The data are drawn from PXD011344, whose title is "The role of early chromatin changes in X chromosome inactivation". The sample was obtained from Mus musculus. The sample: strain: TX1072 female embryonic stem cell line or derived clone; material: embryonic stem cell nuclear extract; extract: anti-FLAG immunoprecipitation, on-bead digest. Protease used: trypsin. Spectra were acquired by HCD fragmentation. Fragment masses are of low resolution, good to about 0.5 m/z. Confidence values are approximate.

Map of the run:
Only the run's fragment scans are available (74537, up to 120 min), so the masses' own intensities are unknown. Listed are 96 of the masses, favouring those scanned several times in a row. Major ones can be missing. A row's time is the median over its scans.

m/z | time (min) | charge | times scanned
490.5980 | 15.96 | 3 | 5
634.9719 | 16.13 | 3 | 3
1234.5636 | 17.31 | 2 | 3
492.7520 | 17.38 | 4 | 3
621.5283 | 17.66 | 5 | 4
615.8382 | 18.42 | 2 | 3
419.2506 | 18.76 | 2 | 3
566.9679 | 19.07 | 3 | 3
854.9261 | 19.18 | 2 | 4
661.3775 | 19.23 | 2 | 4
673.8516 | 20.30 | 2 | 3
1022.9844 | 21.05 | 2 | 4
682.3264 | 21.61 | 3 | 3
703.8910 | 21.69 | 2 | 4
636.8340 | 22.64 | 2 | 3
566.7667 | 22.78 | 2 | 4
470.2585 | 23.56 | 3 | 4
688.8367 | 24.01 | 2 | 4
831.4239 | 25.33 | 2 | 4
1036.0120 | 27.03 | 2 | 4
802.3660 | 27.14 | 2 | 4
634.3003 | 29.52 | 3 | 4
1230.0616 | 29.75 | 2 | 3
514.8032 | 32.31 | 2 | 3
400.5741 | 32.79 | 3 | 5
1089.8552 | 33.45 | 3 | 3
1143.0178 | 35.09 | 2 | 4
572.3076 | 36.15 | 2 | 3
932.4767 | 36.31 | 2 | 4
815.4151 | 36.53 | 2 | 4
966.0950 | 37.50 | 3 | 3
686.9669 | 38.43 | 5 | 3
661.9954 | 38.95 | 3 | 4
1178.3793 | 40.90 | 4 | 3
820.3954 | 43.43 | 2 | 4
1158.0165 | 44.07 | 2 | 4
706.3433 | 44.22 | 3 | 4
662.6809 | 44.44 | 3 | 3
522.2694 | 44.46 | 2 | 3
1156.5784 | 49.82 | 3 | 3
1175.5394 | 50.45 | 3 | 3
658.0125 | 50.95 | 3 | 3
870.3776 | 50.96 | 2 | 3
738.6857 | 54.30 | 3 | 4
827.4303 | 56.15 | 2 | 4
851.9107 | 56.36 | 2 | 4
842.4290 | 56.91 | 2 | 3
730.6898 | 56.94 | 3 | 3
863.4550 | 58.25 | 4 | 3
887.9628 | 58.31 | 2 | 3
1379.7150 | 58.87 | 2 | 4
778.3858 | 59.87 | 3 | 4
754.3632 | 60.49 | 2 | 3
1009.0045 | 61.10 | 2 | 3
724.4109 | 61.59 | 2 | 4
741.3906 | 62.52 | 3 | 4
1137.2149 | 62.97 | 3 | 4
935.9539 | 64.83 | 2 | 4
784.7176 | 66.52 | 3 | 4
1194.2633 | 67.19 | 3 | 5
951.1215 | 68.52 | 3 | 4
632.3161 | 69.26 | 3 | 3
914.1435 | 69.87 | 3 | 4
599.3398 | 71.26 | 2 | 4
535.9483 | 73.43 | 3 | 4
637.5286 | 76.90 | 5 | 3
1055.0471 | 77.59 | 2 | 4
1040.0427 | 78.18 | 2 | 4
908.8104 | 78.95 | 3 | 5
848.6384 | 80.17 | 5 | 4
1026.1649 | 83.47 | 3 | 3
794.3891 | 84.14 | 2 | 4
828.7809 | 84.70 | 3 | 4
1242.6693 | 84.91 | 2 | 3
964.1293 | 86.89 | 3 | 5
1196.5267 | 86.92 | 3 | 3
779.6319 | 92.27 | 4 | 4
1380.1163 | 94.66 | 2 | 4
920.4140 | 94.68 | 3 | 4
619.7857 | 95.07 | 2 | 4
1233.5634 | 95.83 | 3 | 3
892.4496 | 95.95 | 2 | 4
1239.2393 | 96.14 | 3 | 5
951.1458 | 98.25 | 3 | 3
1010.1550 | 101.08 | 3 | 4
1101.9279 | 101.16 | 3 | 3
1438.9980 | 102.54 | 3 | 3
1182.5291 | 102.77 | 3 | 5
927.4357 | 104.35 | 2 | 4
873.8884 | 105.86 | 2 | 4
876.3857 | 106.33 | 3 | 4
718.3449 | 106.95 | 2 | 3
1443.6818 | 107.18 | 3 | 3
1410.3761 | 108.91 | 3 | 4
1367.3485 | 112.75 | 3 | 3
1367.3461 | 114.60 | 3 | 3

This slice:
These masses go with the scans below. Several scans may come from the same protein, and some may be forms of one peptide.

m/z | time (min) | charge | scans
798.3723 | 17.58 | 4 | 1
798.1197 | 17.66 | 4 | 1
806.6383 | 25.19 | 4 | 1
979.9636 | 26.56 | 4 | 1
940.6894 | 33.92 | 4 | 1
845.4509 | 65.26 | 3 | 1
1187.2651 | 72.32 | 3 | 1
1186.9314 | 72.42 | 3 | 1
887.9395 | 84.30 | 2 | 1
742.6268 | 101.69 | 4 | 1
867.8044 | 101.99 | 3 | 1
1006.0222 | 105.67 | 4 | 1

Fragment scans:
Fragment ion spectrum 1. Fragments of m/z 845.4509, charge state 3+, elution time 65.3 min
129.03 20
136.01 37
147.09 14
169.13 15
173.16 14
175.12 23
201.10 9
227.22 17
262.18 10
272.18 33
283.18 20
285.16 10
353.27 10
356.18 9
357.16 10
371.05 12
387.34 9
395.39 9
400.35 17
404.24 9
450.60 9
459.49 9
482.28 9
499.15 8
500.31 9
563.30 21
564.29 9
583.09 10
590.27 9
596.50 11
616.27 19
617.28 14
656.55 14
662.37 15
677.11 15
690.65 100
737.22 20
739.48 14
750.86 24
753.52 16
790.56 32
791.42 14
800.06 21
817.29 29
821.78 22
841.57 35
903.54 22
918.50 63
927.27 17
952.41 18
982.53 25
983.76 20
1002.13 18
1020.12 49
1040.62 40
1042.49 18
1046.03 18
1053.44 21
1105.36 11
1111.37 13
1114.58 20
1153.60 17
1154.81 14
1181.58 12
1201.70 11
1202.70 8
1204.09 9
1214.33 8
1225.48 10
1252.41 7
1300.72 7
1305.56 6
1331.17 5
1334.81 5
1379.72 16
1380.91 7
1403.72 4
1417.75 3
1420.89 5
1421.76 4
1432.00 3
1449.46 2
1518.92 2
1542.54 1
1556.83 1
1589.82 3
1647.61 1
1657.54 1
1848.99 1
Proposed sequence: RTQYQQLPVSSETLLQVYQPR (firm)
Marked peaks:
mz,ion
129.03,a1
136.01,immonium Y
175.12,y1
272.18,y2
400.35,y3
563.30,y4
564.29,y4 M+1
662.37,y5
750.86,b13-H2O 2+
790.56,y6
791.42,y6 M+1
800.06,y14-H2O 2+
903.54,y7
918.50,b7
1114.58,b9
1201.70,b10
1202.70,b10 M+1
1403.72,y12-NH3
1417.75,b12
1420.89,y12
1421.76,y12 M+1

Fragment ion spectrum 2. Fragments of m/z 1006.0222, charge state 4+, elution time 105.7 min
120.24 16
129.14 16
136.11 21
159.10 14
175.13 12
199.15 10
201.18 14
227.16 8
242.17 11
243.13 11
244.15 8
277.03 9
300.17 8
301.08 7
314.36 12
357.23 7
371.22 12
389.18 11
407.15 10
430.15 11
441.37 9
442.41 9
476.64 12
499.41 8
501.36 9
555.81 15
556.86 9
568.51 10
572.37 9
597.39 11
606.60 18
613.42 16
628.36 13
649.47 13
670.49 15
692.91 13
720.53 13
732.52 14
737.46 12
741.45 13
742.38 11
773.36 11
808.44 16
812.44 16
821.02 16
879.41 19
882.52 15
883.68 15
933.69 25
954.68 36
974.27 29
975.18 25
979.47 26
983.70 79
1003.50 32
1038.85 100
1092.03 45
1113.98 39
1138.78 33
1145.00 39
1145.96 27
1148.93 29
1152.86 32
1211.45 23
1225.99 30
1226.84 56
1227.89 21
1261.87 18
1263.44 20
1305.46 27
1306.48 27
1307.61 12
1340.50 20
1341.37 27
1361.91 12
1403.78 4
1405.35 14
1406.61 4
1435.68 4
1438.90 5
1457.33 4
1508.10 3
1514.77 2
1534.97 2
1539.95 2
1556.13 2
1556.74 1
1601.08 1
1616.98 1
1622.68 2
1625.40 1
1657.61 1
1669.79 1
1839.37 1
Proposed sequence: QLELTNLSAQLEASAFEVPLTFTNVNSGIPDSSDKKR selected as M+1 (tentative) / QLELTNLSAQLEASAFEVPLTFTNVN[+0.9840]SGIPDSSDKKR (speculative) / QLELTNLSAQLEASAFEVPLTFTN[+0.9840]VNSGIPDSSDKKR (speculative)
Marked peaks for the leading candidate:
mz,ion
120.24,immonium F
175.13,y1
242.17,b2
371.22,b3
720.53,y6
812.44,b7
882.52,b8-NH3
933.69,y17 2+
1038.85,y19 2+
1152.86,y21 2+
1225.99,y22 2+
1261.87,y23 2+
1305.46,y24 2+
1340.50,y25 2+ or b12
1405.35,y26 2+

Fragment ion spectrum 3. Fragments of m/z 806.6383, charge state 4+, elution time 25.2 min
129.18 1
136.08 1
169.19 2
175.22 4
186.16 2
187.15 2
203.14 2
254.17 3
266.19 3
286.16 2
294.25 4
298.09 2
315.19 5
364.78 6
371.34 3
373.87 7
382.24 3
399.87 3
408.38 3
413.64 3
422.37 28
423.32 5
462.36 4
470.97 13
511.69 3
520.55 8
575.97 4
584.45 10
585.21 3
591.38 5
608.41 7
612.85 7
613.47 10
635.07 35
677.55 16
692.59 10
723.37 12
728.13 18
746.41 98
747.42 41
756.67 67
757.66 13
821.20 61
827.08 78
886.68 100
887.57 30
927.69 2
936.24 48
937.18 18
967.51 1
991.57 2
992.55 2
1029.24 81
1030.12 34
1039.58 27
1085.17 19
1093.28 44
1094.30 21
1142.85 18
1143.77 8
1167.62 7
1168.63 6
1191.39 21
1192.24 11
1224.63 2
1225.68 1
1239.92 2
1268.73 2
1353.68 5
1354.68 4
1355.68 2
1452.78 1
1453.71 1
Proposed sequence: RPQYSNPPVQGEVMEGADNQGAGEQGRPVR (firm)
Marked peaks:
mz,ion
136.08,immonium Y
175.22,y1
186.16,y3 2+
254.17,b2
371.34,y3
373.87,b6 2+
382.24,b3
422.37,b7 2+
470.97,b8 2+
520.55,b9 2+
584.45,y5
591.38,y17 3+
612.85,b11 2+
635.07,y12 2+
677.55,b12 2+
692.59,y13 2+
723.37,y21-H2O 3+ or y21-NH3 3+
728.13,y14 2+
746.41,b6
747.42,b6 M+1
756.67,y15 2+
821.20,y16 2+
827.08,y24 3+
886.68,y17 2+
936.24,y18 2+
991.57,y19-H2O 2+
1029.24,y20 2+
1039.58,b9
1093.28,y21 2+
1142.85,y22 2+
1167.62,b10
1168.63,b10 M+1
1191.39,y23 2+
1224.63,b11
1225.68,b11 M+1
1239.92,y24 2+
1268.73,y12
1353.68,b12
1354.68,b12 M+1
1452.78,b13
1453.71,b13 M+1

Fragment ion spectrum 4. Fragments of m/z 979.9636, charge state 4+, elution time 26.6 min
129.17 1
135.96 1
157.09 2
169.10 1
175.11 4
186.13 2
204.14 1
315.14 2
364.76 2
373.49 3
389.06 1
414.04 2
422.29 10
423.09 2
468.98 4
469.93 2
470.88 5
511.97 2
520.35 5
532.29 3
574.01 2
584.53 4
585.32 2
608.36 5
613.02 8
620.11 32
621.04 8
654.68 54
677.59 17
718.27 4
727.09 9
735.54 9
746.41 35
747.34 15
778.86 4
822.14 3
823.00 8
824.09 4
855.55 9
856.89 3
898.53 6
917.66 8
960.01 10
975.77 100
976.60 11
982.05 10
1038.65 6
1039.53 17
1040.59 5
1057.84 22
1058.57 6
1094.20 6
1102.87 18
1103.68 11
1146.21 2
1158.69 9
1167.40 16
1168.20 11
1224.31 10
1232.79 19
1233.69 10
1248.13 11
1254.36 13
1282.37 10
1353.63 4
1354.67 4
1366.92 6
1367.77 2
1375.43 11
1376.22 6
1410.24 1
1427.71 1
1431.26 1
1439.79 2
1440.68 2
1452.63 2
Proposed sequence: RPQYSNPPVQGEVMEGADNQGAGEQGR[+0.9840]PVRQNMYR (speculative) / RPQYSNPPVQGEVMEGADNQGAGEQGRPVRQNMYR selected as M+1 (speculative) / RPQYSNPPVQGEVMEGADNQGAGEQ[+0.9840]GRPVRQNMYR (speculative) / RPQYSNPPVQGEVMEGADNQ[+0.9840]GAGEQGRPVRQNMYR (speculative)
Marked peaks for the leading candidate:
mz,ion
135.96,immonium Y
157.09,y1-H2O
175.11,y1
422.29,b7 2+
468.98,y3
470.88,b8 2+
520.35,b9 2+
532.29,y8 2+
613.02,b11 2+
654.68,y17 3+
677.59,b12 2+
727.09,b13 2+
746.41,b6
747.34,b6 M+1
778.86,y21 3+
855.55,y23 3+
856.89,b15 2+
898.53,y24 3+
917.66,y25 3+
960.01,y26 3+
975.77,prec-H2O 4+
1039.53,b9
1040.59,b9 M+1
1057.84,y29 3+
1102.87,y20 2+
1158.69,y21-H2O 2+
1167.40,b10 or y21 2+
1224.31,b11 or y22-H2O 2+
1232.79,y22 2+
1254.36,y34 3+
1282.37,y23 2+
1353.63,b12
1354.67,b12 M+1
1375.43,y25 2+
1439.79,y26 2+
1452.63,b13

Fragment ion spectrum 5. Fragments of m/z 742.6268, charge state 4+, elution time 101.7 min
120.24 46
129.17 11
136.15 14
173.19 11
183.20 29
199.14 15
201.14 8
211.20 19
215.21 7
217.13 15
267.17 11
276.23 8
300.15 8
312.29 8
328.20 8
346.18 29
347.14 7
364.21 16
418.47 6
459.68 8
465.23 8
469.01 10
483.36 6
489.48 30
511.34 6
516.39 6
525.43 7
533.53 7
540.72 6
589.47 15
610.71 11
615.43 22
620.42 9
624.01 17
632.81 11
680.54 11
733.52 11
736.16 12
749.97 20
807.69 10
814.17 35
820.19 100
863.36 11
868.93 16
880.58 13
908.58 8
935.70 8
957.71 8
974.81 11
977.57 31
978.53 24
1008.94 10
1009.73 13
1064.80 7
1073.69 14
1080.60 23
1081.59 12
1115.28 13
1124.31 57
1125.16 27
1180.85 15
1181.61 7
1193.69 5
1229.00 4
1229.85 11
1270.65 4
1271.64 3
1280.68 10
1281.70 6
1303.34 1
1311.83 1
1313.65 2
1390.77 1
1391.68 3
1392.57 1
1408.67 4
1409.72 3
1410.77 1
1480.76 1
Proposed sequence: ESFFPLTEGSLHTIQSLCPFLSKEEK (firm)
Marked peaks:
mz,ion
120.24,immonium F
129.17,y1-H2O
199.14,b2-H2O
217.13,b2
267.17,y4 2+
276.23,y2
346.18,b3-H2O
364.21,b3
483.36,a4
489.48,y8 2+
511.34,b4
516.39,y4-NH3
533.53,y4
540.72,y9 2+
620.42,y5
733.52,y6
749.97,y20 3+
814.17,y22-H2O 3+ or y22-NH3 3+
820.19,y22 3+
868.93,y23 3+
880.58,y7 or y15 2+
977.57,y8
978.53,y8 M+1
1008.94,y18 2+
1064.80,y19-H2O 2+
1073.69,y19 2+
1080.60,y9
1081.59,y9 M+1
1115.28,y20-H2O 2+
1124.31,y20 2+
1180.85,y21 2+
1193.69,y10
1229.00,y22 2+
1280.68,y11
1281.70,y11 M+1
1391.68,y12-NH3
1392.57,y12-NH3 M+1
1408.67,y12
1409.72,y12 M+1

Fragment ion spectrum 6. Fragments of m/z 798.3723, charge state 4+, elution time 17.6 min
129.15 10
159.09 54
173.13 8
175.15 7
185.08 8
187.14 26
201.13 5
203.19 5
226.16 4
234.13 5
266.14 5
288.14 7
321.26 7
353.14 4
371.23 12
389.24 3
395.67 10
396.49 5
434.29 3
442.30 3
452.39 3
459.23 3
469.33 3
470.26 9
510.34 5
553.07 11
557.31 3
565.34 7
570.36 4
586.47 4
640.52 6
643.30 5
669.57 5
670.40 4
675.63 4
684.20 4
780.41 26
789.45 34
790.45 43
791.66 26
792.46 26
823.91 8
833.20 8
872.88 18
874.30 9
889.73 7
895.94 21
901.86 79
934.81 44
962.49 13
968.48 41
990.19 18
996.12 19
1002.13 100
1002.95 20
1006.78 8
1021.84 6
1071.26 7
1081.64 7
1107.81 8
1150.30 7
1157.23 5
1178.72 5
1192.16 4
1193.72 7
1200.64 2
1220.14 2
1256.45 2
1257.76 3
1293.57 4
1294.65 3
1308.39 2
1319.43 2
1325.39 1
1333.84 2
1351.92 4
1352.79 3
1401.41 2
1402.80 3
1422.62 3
Proposed sequence: SVTTVSTQSHNQSSVSHEDTDTAPQMLSSK selected as M+1 (firm)
Marked peaks:
mz,ion
129.15,y1-H2O
159.09,a2
187.14,b2
234.13,y2
288.14,b3
321.26,y3
371.23,b4-H2O
389.24,b4
395.67,y7 2+
434.29,y4
470.26,b5-H2O
557.31,b6-H2O
565.34,y5
780.41,y14 2+
790.45,y7
823.91,y15 2+
874.30,b9-NH3
901.86,y25 3+
934.81,y26 3+
962.49,y9
968.48,y27 3+
1002.13,y28 3+
1081.64,y20 2+
1150.30,y21 2+
1178.72,y11
1193.72,y22 2+
1200.64,b23 2+
1257.76,y23 2+
1293.57,y12
1294.65,y12 M+1
1308.39,y24 2+
1351.92,y25 2+
1401.41,y26 2+
1422.62,y13

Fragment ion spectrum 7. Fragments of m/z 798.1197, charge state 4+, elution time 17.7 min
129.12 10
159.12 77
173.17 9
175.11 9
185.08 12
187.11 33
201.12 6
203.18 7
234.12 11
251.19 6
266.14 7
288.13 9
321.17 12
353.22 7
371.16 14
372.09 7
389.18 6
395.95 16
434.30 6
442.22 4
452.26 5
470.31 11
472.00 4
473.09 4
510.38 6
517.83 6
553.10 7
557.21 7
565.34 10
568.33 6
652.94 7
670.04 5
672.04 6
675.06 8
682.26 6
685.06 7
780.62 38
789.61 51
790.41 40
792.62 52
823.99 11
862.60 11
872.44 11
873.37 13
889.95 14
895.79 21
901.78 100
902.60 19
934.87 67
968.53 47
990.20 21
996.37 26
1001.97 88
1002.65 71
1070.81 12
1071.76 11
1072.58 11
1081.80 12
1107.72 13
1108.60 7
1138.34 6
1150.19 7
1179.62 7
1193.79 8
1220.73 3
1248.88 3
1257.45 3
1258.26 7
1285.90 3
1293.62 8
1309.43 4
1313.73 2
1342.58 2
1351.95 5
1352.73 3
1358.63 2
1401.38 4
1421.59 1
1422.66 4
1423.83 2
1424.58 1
Proposed sequence: SVTTVSTQSHNQSSVSHEDTDTAPQMLSSK (firm)
Marked peaks:
mz,ion
129.12,y1-H2O
159.12,a2
187.11,b2
234.12,y2
288.13,b3
321.17,y3
371.16,b4-H2O
389.18,b4
395.95,y7 2+
434.30,y4
470.31,b5-H2O
557.21,b6-H2O
565.34,y5
780.62,y14 2+
823.99,y15 2+
872.44,y24 3+
873.37,y16 2+ or b9-H2O
901.78,y25 3+
934.87,y26 3+
968.53,y27 3+
1001.97,y28 3+
1081.80,y20 2+
1150.19,y21 2+
1193.79,y22 2+
1257.45,y23 2+
1293.62,y12
1351.95,y25 2+
1401.38,y26 2+
1422.66,y13
1423.83,y13 M+1

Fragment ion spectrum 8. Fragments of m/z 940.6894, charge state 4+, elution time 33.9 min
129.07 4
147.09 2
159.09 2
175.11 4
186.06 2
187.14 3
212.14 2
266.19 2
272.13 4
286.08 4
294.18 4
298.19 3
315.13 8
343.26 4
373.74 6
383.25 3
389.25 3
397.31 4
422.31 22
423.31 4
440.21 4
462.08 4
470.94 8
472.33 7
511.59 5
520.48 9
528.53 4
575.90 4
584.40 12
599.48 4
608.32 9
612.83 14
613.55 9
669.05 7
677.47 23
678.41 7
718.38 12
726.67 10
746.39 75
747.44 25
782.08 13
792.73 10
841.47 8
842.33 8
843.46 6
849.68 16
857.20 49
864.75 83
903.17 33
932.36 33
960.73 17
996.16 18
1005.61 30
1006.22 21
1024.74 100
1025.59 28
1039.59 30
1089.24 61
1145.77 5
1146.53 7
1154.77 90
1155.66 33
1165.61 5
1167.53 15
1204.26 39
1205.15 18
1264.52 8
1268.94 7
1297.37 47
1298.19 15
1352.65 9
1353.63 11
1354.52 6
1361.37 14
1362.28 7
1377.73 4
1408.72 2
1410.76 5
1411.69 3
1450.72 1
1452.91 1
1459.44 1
Against scan 3, the neutral mass is about 536.20 Da heavier. The peaks in common include that scan's b7 2+, b8 2+, b9, b9 2+, b10, b11 2+, b12 and b12 2+. Moved by the same mass, divided by the ion's charge: that scan's y12 2+ to 903.17 (y16 2+ here), y13 2+ to 960.73 (y17 2+ here), y14 2+ to 996.16 (y18 2+ here), y15 2+ to 1024.74 (y19 2+ here), y16 2+ to 1089.24 (y20 2+ here).
Proposed sequence: RPQYSNPPVQGEVMEGADNQGAGEQGRPVRQNMY (good)
Marked peaks:
mz,ion
129.07,a1
373.74,b6 2+
422.31,b7 2+
470.94,b8 2+
520.48,b9 2+
584.40,b10 2+
612.83,b11 2+
677.47,b12 2+
726.67,y20 3+ or b13 2+
746.39,b6
747.44,b6 M+1
782.08,y14 2+
792.73,b14 2+
857.20,b15 2+
903.17,y16 2+
960.73,y17 2+
996.16,y18 2+
1005.61,y28 3+
1024.74,y19 2+
1039.59,b9
1089.24,y20 2+
1154.77,y21 2+
1167.53,b10
1204.26,y22 2+
1268.94,y23 2+
1297.37,y24 2+
1353.63,b12
1354.52,b12 M+1
1361.37,y25 2+
1377.73,y11
1410.76,y26 2+

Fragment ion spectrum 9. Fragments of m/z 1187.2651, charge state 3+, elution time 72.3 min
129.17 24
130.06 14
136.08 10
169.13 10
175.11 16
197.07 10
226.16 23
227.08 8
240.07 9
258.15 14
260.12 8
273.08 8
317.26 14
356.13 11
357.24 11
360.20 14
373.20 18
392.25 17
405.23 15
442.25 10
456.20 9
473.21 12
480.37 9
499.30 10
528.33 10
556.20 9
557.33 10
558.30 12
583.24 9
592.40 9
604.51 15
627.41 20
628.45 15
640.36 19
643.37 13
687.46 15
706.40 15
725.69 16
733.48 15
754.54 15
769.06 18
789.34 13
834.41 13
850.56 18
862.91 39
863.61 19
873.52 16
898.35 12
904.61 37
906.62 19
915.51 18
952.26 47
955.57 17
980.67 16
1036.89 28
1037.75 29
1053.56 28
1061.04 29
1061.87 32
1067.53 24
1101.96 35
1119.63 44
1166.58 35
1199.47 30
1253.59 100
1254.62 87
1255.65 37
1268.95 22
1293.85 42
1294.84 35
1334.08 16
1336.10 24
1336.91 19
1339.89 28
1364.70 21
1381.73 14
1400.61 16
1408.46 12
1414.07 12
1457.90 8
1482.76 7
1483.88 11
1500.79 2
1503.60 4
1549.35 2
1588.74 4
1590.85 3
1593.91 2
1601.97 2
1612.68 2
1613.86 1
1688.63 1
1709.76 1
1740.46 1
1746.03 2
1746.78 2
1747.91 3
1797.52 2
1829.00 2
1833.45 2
Proposed sequence: GISSQPKPPFSVNPVYITYTQPTGPSCAPSPSPR selected as M+2 (fair)
Marked peaks:
mz,ion
136.08,immonium Y
175.11,y1
240.07,b3-H2O
258.15,b3
456.20,y4
473.21,b5
528.33,y11 2+
627.41,y13 2+
640.36,y6
906.62,b17 2+
1061.87,y20 2+
1253.59,y13
1254.62,y13 M+1
1334.08,y25 2+
1339.89,b13
1381.73,y14
1482.76,y15
1746.78,y17
1747.91,y17 M+1

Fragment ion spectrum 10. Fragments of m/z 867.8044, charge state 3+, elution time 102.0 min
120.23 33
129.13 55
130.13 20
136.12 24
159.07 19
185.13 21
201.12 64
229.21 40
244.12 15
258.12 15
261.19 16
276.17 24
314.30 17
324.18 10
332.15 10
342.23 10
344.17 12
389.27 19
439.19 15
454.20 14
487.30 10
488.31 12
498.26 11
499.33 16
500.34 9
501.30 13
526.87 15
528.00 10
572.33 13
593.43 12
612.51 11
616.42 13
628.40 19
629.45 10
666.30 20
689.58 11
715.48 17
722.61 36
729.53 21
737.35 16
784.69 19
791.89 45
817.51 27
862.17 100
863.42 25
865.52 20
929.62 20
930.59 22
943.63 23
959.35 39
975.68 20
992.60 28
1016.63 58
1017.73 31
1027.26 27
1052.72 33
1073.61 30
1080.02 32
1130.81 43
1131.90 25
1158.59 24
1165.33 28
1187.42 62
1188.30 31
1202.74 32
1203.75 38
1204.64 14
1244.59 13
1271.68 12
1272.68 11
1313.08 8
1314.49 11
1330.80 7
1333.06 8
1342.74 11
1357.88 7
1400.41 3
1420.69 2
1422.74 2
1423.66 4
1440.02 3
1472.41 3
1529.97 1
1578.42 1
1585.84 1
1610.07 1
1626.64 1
Proposed sequence: EVLDDLTKEDLKWSSLLQVIEK (firm)
Marked peaks:
mz,ion
129.13,y1-H2O
159.07,immonium W
201.12,a2
229.21,b2
258.12,y2-H2O
276.17,y2
314.30,a3
324.18,b3-H2O
342.23,b3
389.27,y3
439.19,b4-H2O
488.31,y4
572.33,b5
616.42,y5
666.30,y11 2+
722.61,y12 2+
729.53,y6
791.89,y20 3+
862.17,prec-H2O 3+
929.62,y8
959.35,y16 2+
1016.63,y9
1017.73,y9 M+1
1130.81,y19 2+
1158.59,b10
1187.42,y20 2+
1202.74,y10
1271.68,b11
1272.68,b11 M+1
1330.80,y11
1585.84,b13

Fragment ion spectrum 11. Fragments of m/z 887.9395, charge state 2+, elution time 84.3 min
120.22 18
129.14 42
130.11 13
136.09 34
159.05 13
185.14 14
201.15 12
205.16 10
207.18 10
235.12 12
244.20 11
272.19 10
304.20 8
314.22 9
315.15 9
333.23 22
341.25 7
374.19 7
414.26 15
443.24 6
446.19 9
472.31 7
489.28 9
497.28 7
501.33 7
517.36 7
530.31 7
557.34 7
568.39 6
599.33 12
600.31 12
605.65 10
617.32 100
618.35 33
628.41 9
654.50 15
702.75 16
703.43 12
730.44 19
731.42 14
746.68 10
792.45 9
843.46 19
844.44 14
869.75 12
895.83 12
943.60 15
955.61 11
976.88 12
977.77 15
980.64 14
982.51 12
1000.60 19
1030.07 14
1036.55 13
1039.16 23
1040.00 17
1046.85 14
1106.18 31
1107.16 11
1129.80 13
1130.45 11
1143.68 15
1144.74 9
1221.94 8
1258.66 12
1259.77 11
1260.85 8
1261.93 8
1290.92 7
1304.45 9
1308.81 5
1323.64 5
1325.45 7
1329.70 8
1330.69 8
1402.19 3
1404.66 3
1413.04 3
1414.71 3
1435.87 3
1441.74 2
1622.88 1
Proposed sequence: GFQLADGGWLIPSNDGK (firm)
Marked peaks:
mz,ion
120.22,immonium F
129.14,y1-H2O
159.05,immonium W
205.16,b2
333.23,b3
446.19,b4
489.28,a5
517.36,b5
599.33,y6-H2O
600.31,y6-NH3
617.32,y6
618.35,y6 M+1
730.44,y7
843.46,y8
1143.68,y11
1144.74,y11 M+1
1258.66,y12
1259.77,y12 M+1
1329.70,y13
1330.69,y13 M+1

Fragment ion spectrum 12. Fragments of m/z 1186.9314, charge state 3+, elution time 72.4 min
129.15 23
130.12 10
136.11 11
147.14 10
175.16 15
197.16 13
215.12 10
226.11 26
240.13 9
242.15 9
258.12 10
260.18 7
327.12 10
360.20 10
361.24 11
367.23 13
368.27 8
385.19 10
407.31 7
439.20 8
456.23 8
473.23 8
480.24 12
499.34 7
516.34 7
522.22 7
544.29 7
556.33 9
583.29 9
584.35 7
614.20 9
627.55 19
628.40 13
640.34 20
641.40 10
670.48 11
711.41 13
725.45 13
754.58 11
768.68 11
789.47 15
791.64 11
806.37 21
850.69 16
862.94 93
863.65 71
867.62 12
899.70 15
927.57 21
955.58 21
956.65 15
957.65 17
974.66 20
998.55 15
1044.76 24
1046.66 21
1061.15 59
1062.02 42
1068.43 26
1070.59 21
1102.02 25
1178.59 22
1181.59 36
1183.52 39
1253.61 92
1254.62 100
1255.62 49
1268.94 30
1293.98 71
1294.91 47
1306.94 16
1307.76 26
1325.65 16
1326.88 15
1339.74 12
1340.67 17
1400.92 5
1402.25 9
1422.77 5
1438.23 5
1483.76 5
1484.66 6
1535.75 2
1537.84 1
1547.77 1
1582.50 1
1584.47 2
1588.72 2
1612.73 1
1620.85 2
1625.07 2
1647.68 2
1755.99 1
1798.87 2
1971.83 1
Proposed sequence: GISSQPKPPFSVNPVYITYTQPTGPSCAPSPSPR selected as M+1 (fair)
Marked peaks:
mz,ion
136.11,immonium Y
175.16,y1
240.13,b3-H2O
258.12,b3
327.12,b4-H2O
439.20,y4-NH3
456.23,y4
473.23,b5
627.55,y13 2+
640.34,y6
641.40,y6 M+1
670.48,b13 2+ or a7
711.41,y7
768.68,b15 2+
998.55,y10
1061.15,y20 2+
1253.61,y13
1339.74,b13
1535.75,b15

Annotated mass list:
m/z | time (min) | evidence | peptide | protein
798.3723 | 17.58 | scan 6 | SVTTVSTQSHNQSSVSHEDTDTAPQMLSSK selected as M+1 | Brca2
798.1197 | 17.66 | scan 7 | SVTTVSTQSHNQSSVSHEDTDTAPQMLSSK | Brca2
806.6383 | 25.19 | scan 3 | RPQYSNPPVQGEVMEGADNQGAGEQGRPVR | Ybx1
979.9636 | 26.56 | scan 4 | RPQYSNPPVQGEVMEGADNQGAGEQGR[+0.9840]PVRQNMYR (only a guess) | Ybx1, if the peptide is right
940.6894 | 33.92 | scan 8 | RPQYSNPPVQGEVMEGADNQGAGEQGRPVRQNMY | Ybx1
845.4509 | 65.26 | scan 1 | RTQYQQLPVSSETLLQVYQPR | Brca2
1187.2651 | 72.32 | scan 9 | GISSQPKPPFSVNPVYITYTQPTGPSCAPSPSPR selected as M+2 (uncertain) | Tab3, if the peptide is right
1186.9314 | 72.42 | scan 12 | GISSQPKPPFSVNPVYITYTQPTGPSCAPSPSPR selected as M+1 (uncertain) | Tab3, if the peptide is right
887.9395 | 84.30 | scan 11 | GFQLADGGWLIPSNDGK | Brca2
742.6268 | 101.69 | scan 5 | ESFFPLTEGSLHTIQSLCPFLSKEEK | Ltn1
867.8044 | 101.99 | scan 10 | EVLDDLTKEDLKWSSLLQVIEK | Ltn1
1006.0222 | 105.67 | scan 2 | QLELTNLSAQLEASAFEVPLTFTNVNSGIPDSSDKKR selected as M+1 (uncertain) | Brca2, if the peptide is right

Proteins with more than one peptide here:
- Scans 1, 6, 7 and 11: 3 peptides of Breast cancer type 2 susceptibility protein homolog (Brca2, P97929). These scans cover residues 1048-1077, 2499-2515 and 2951-2971 of its 3329 residues. Scan 2 may belong here too.
- Scans 3 and 8: 2 peptides of Y-box-binding protein 1 (Ybx1, P62960). These scans cover residues 203-236 of its 322 residues. Scan 4 may belong here too.
- Scans 5 and 10: 2 peptides of E3 ubiquitin-protein ligase listerin (Ltn1, Q6A009). These scans cover residues 700-721 and 1113-1138 of its 1767 residues.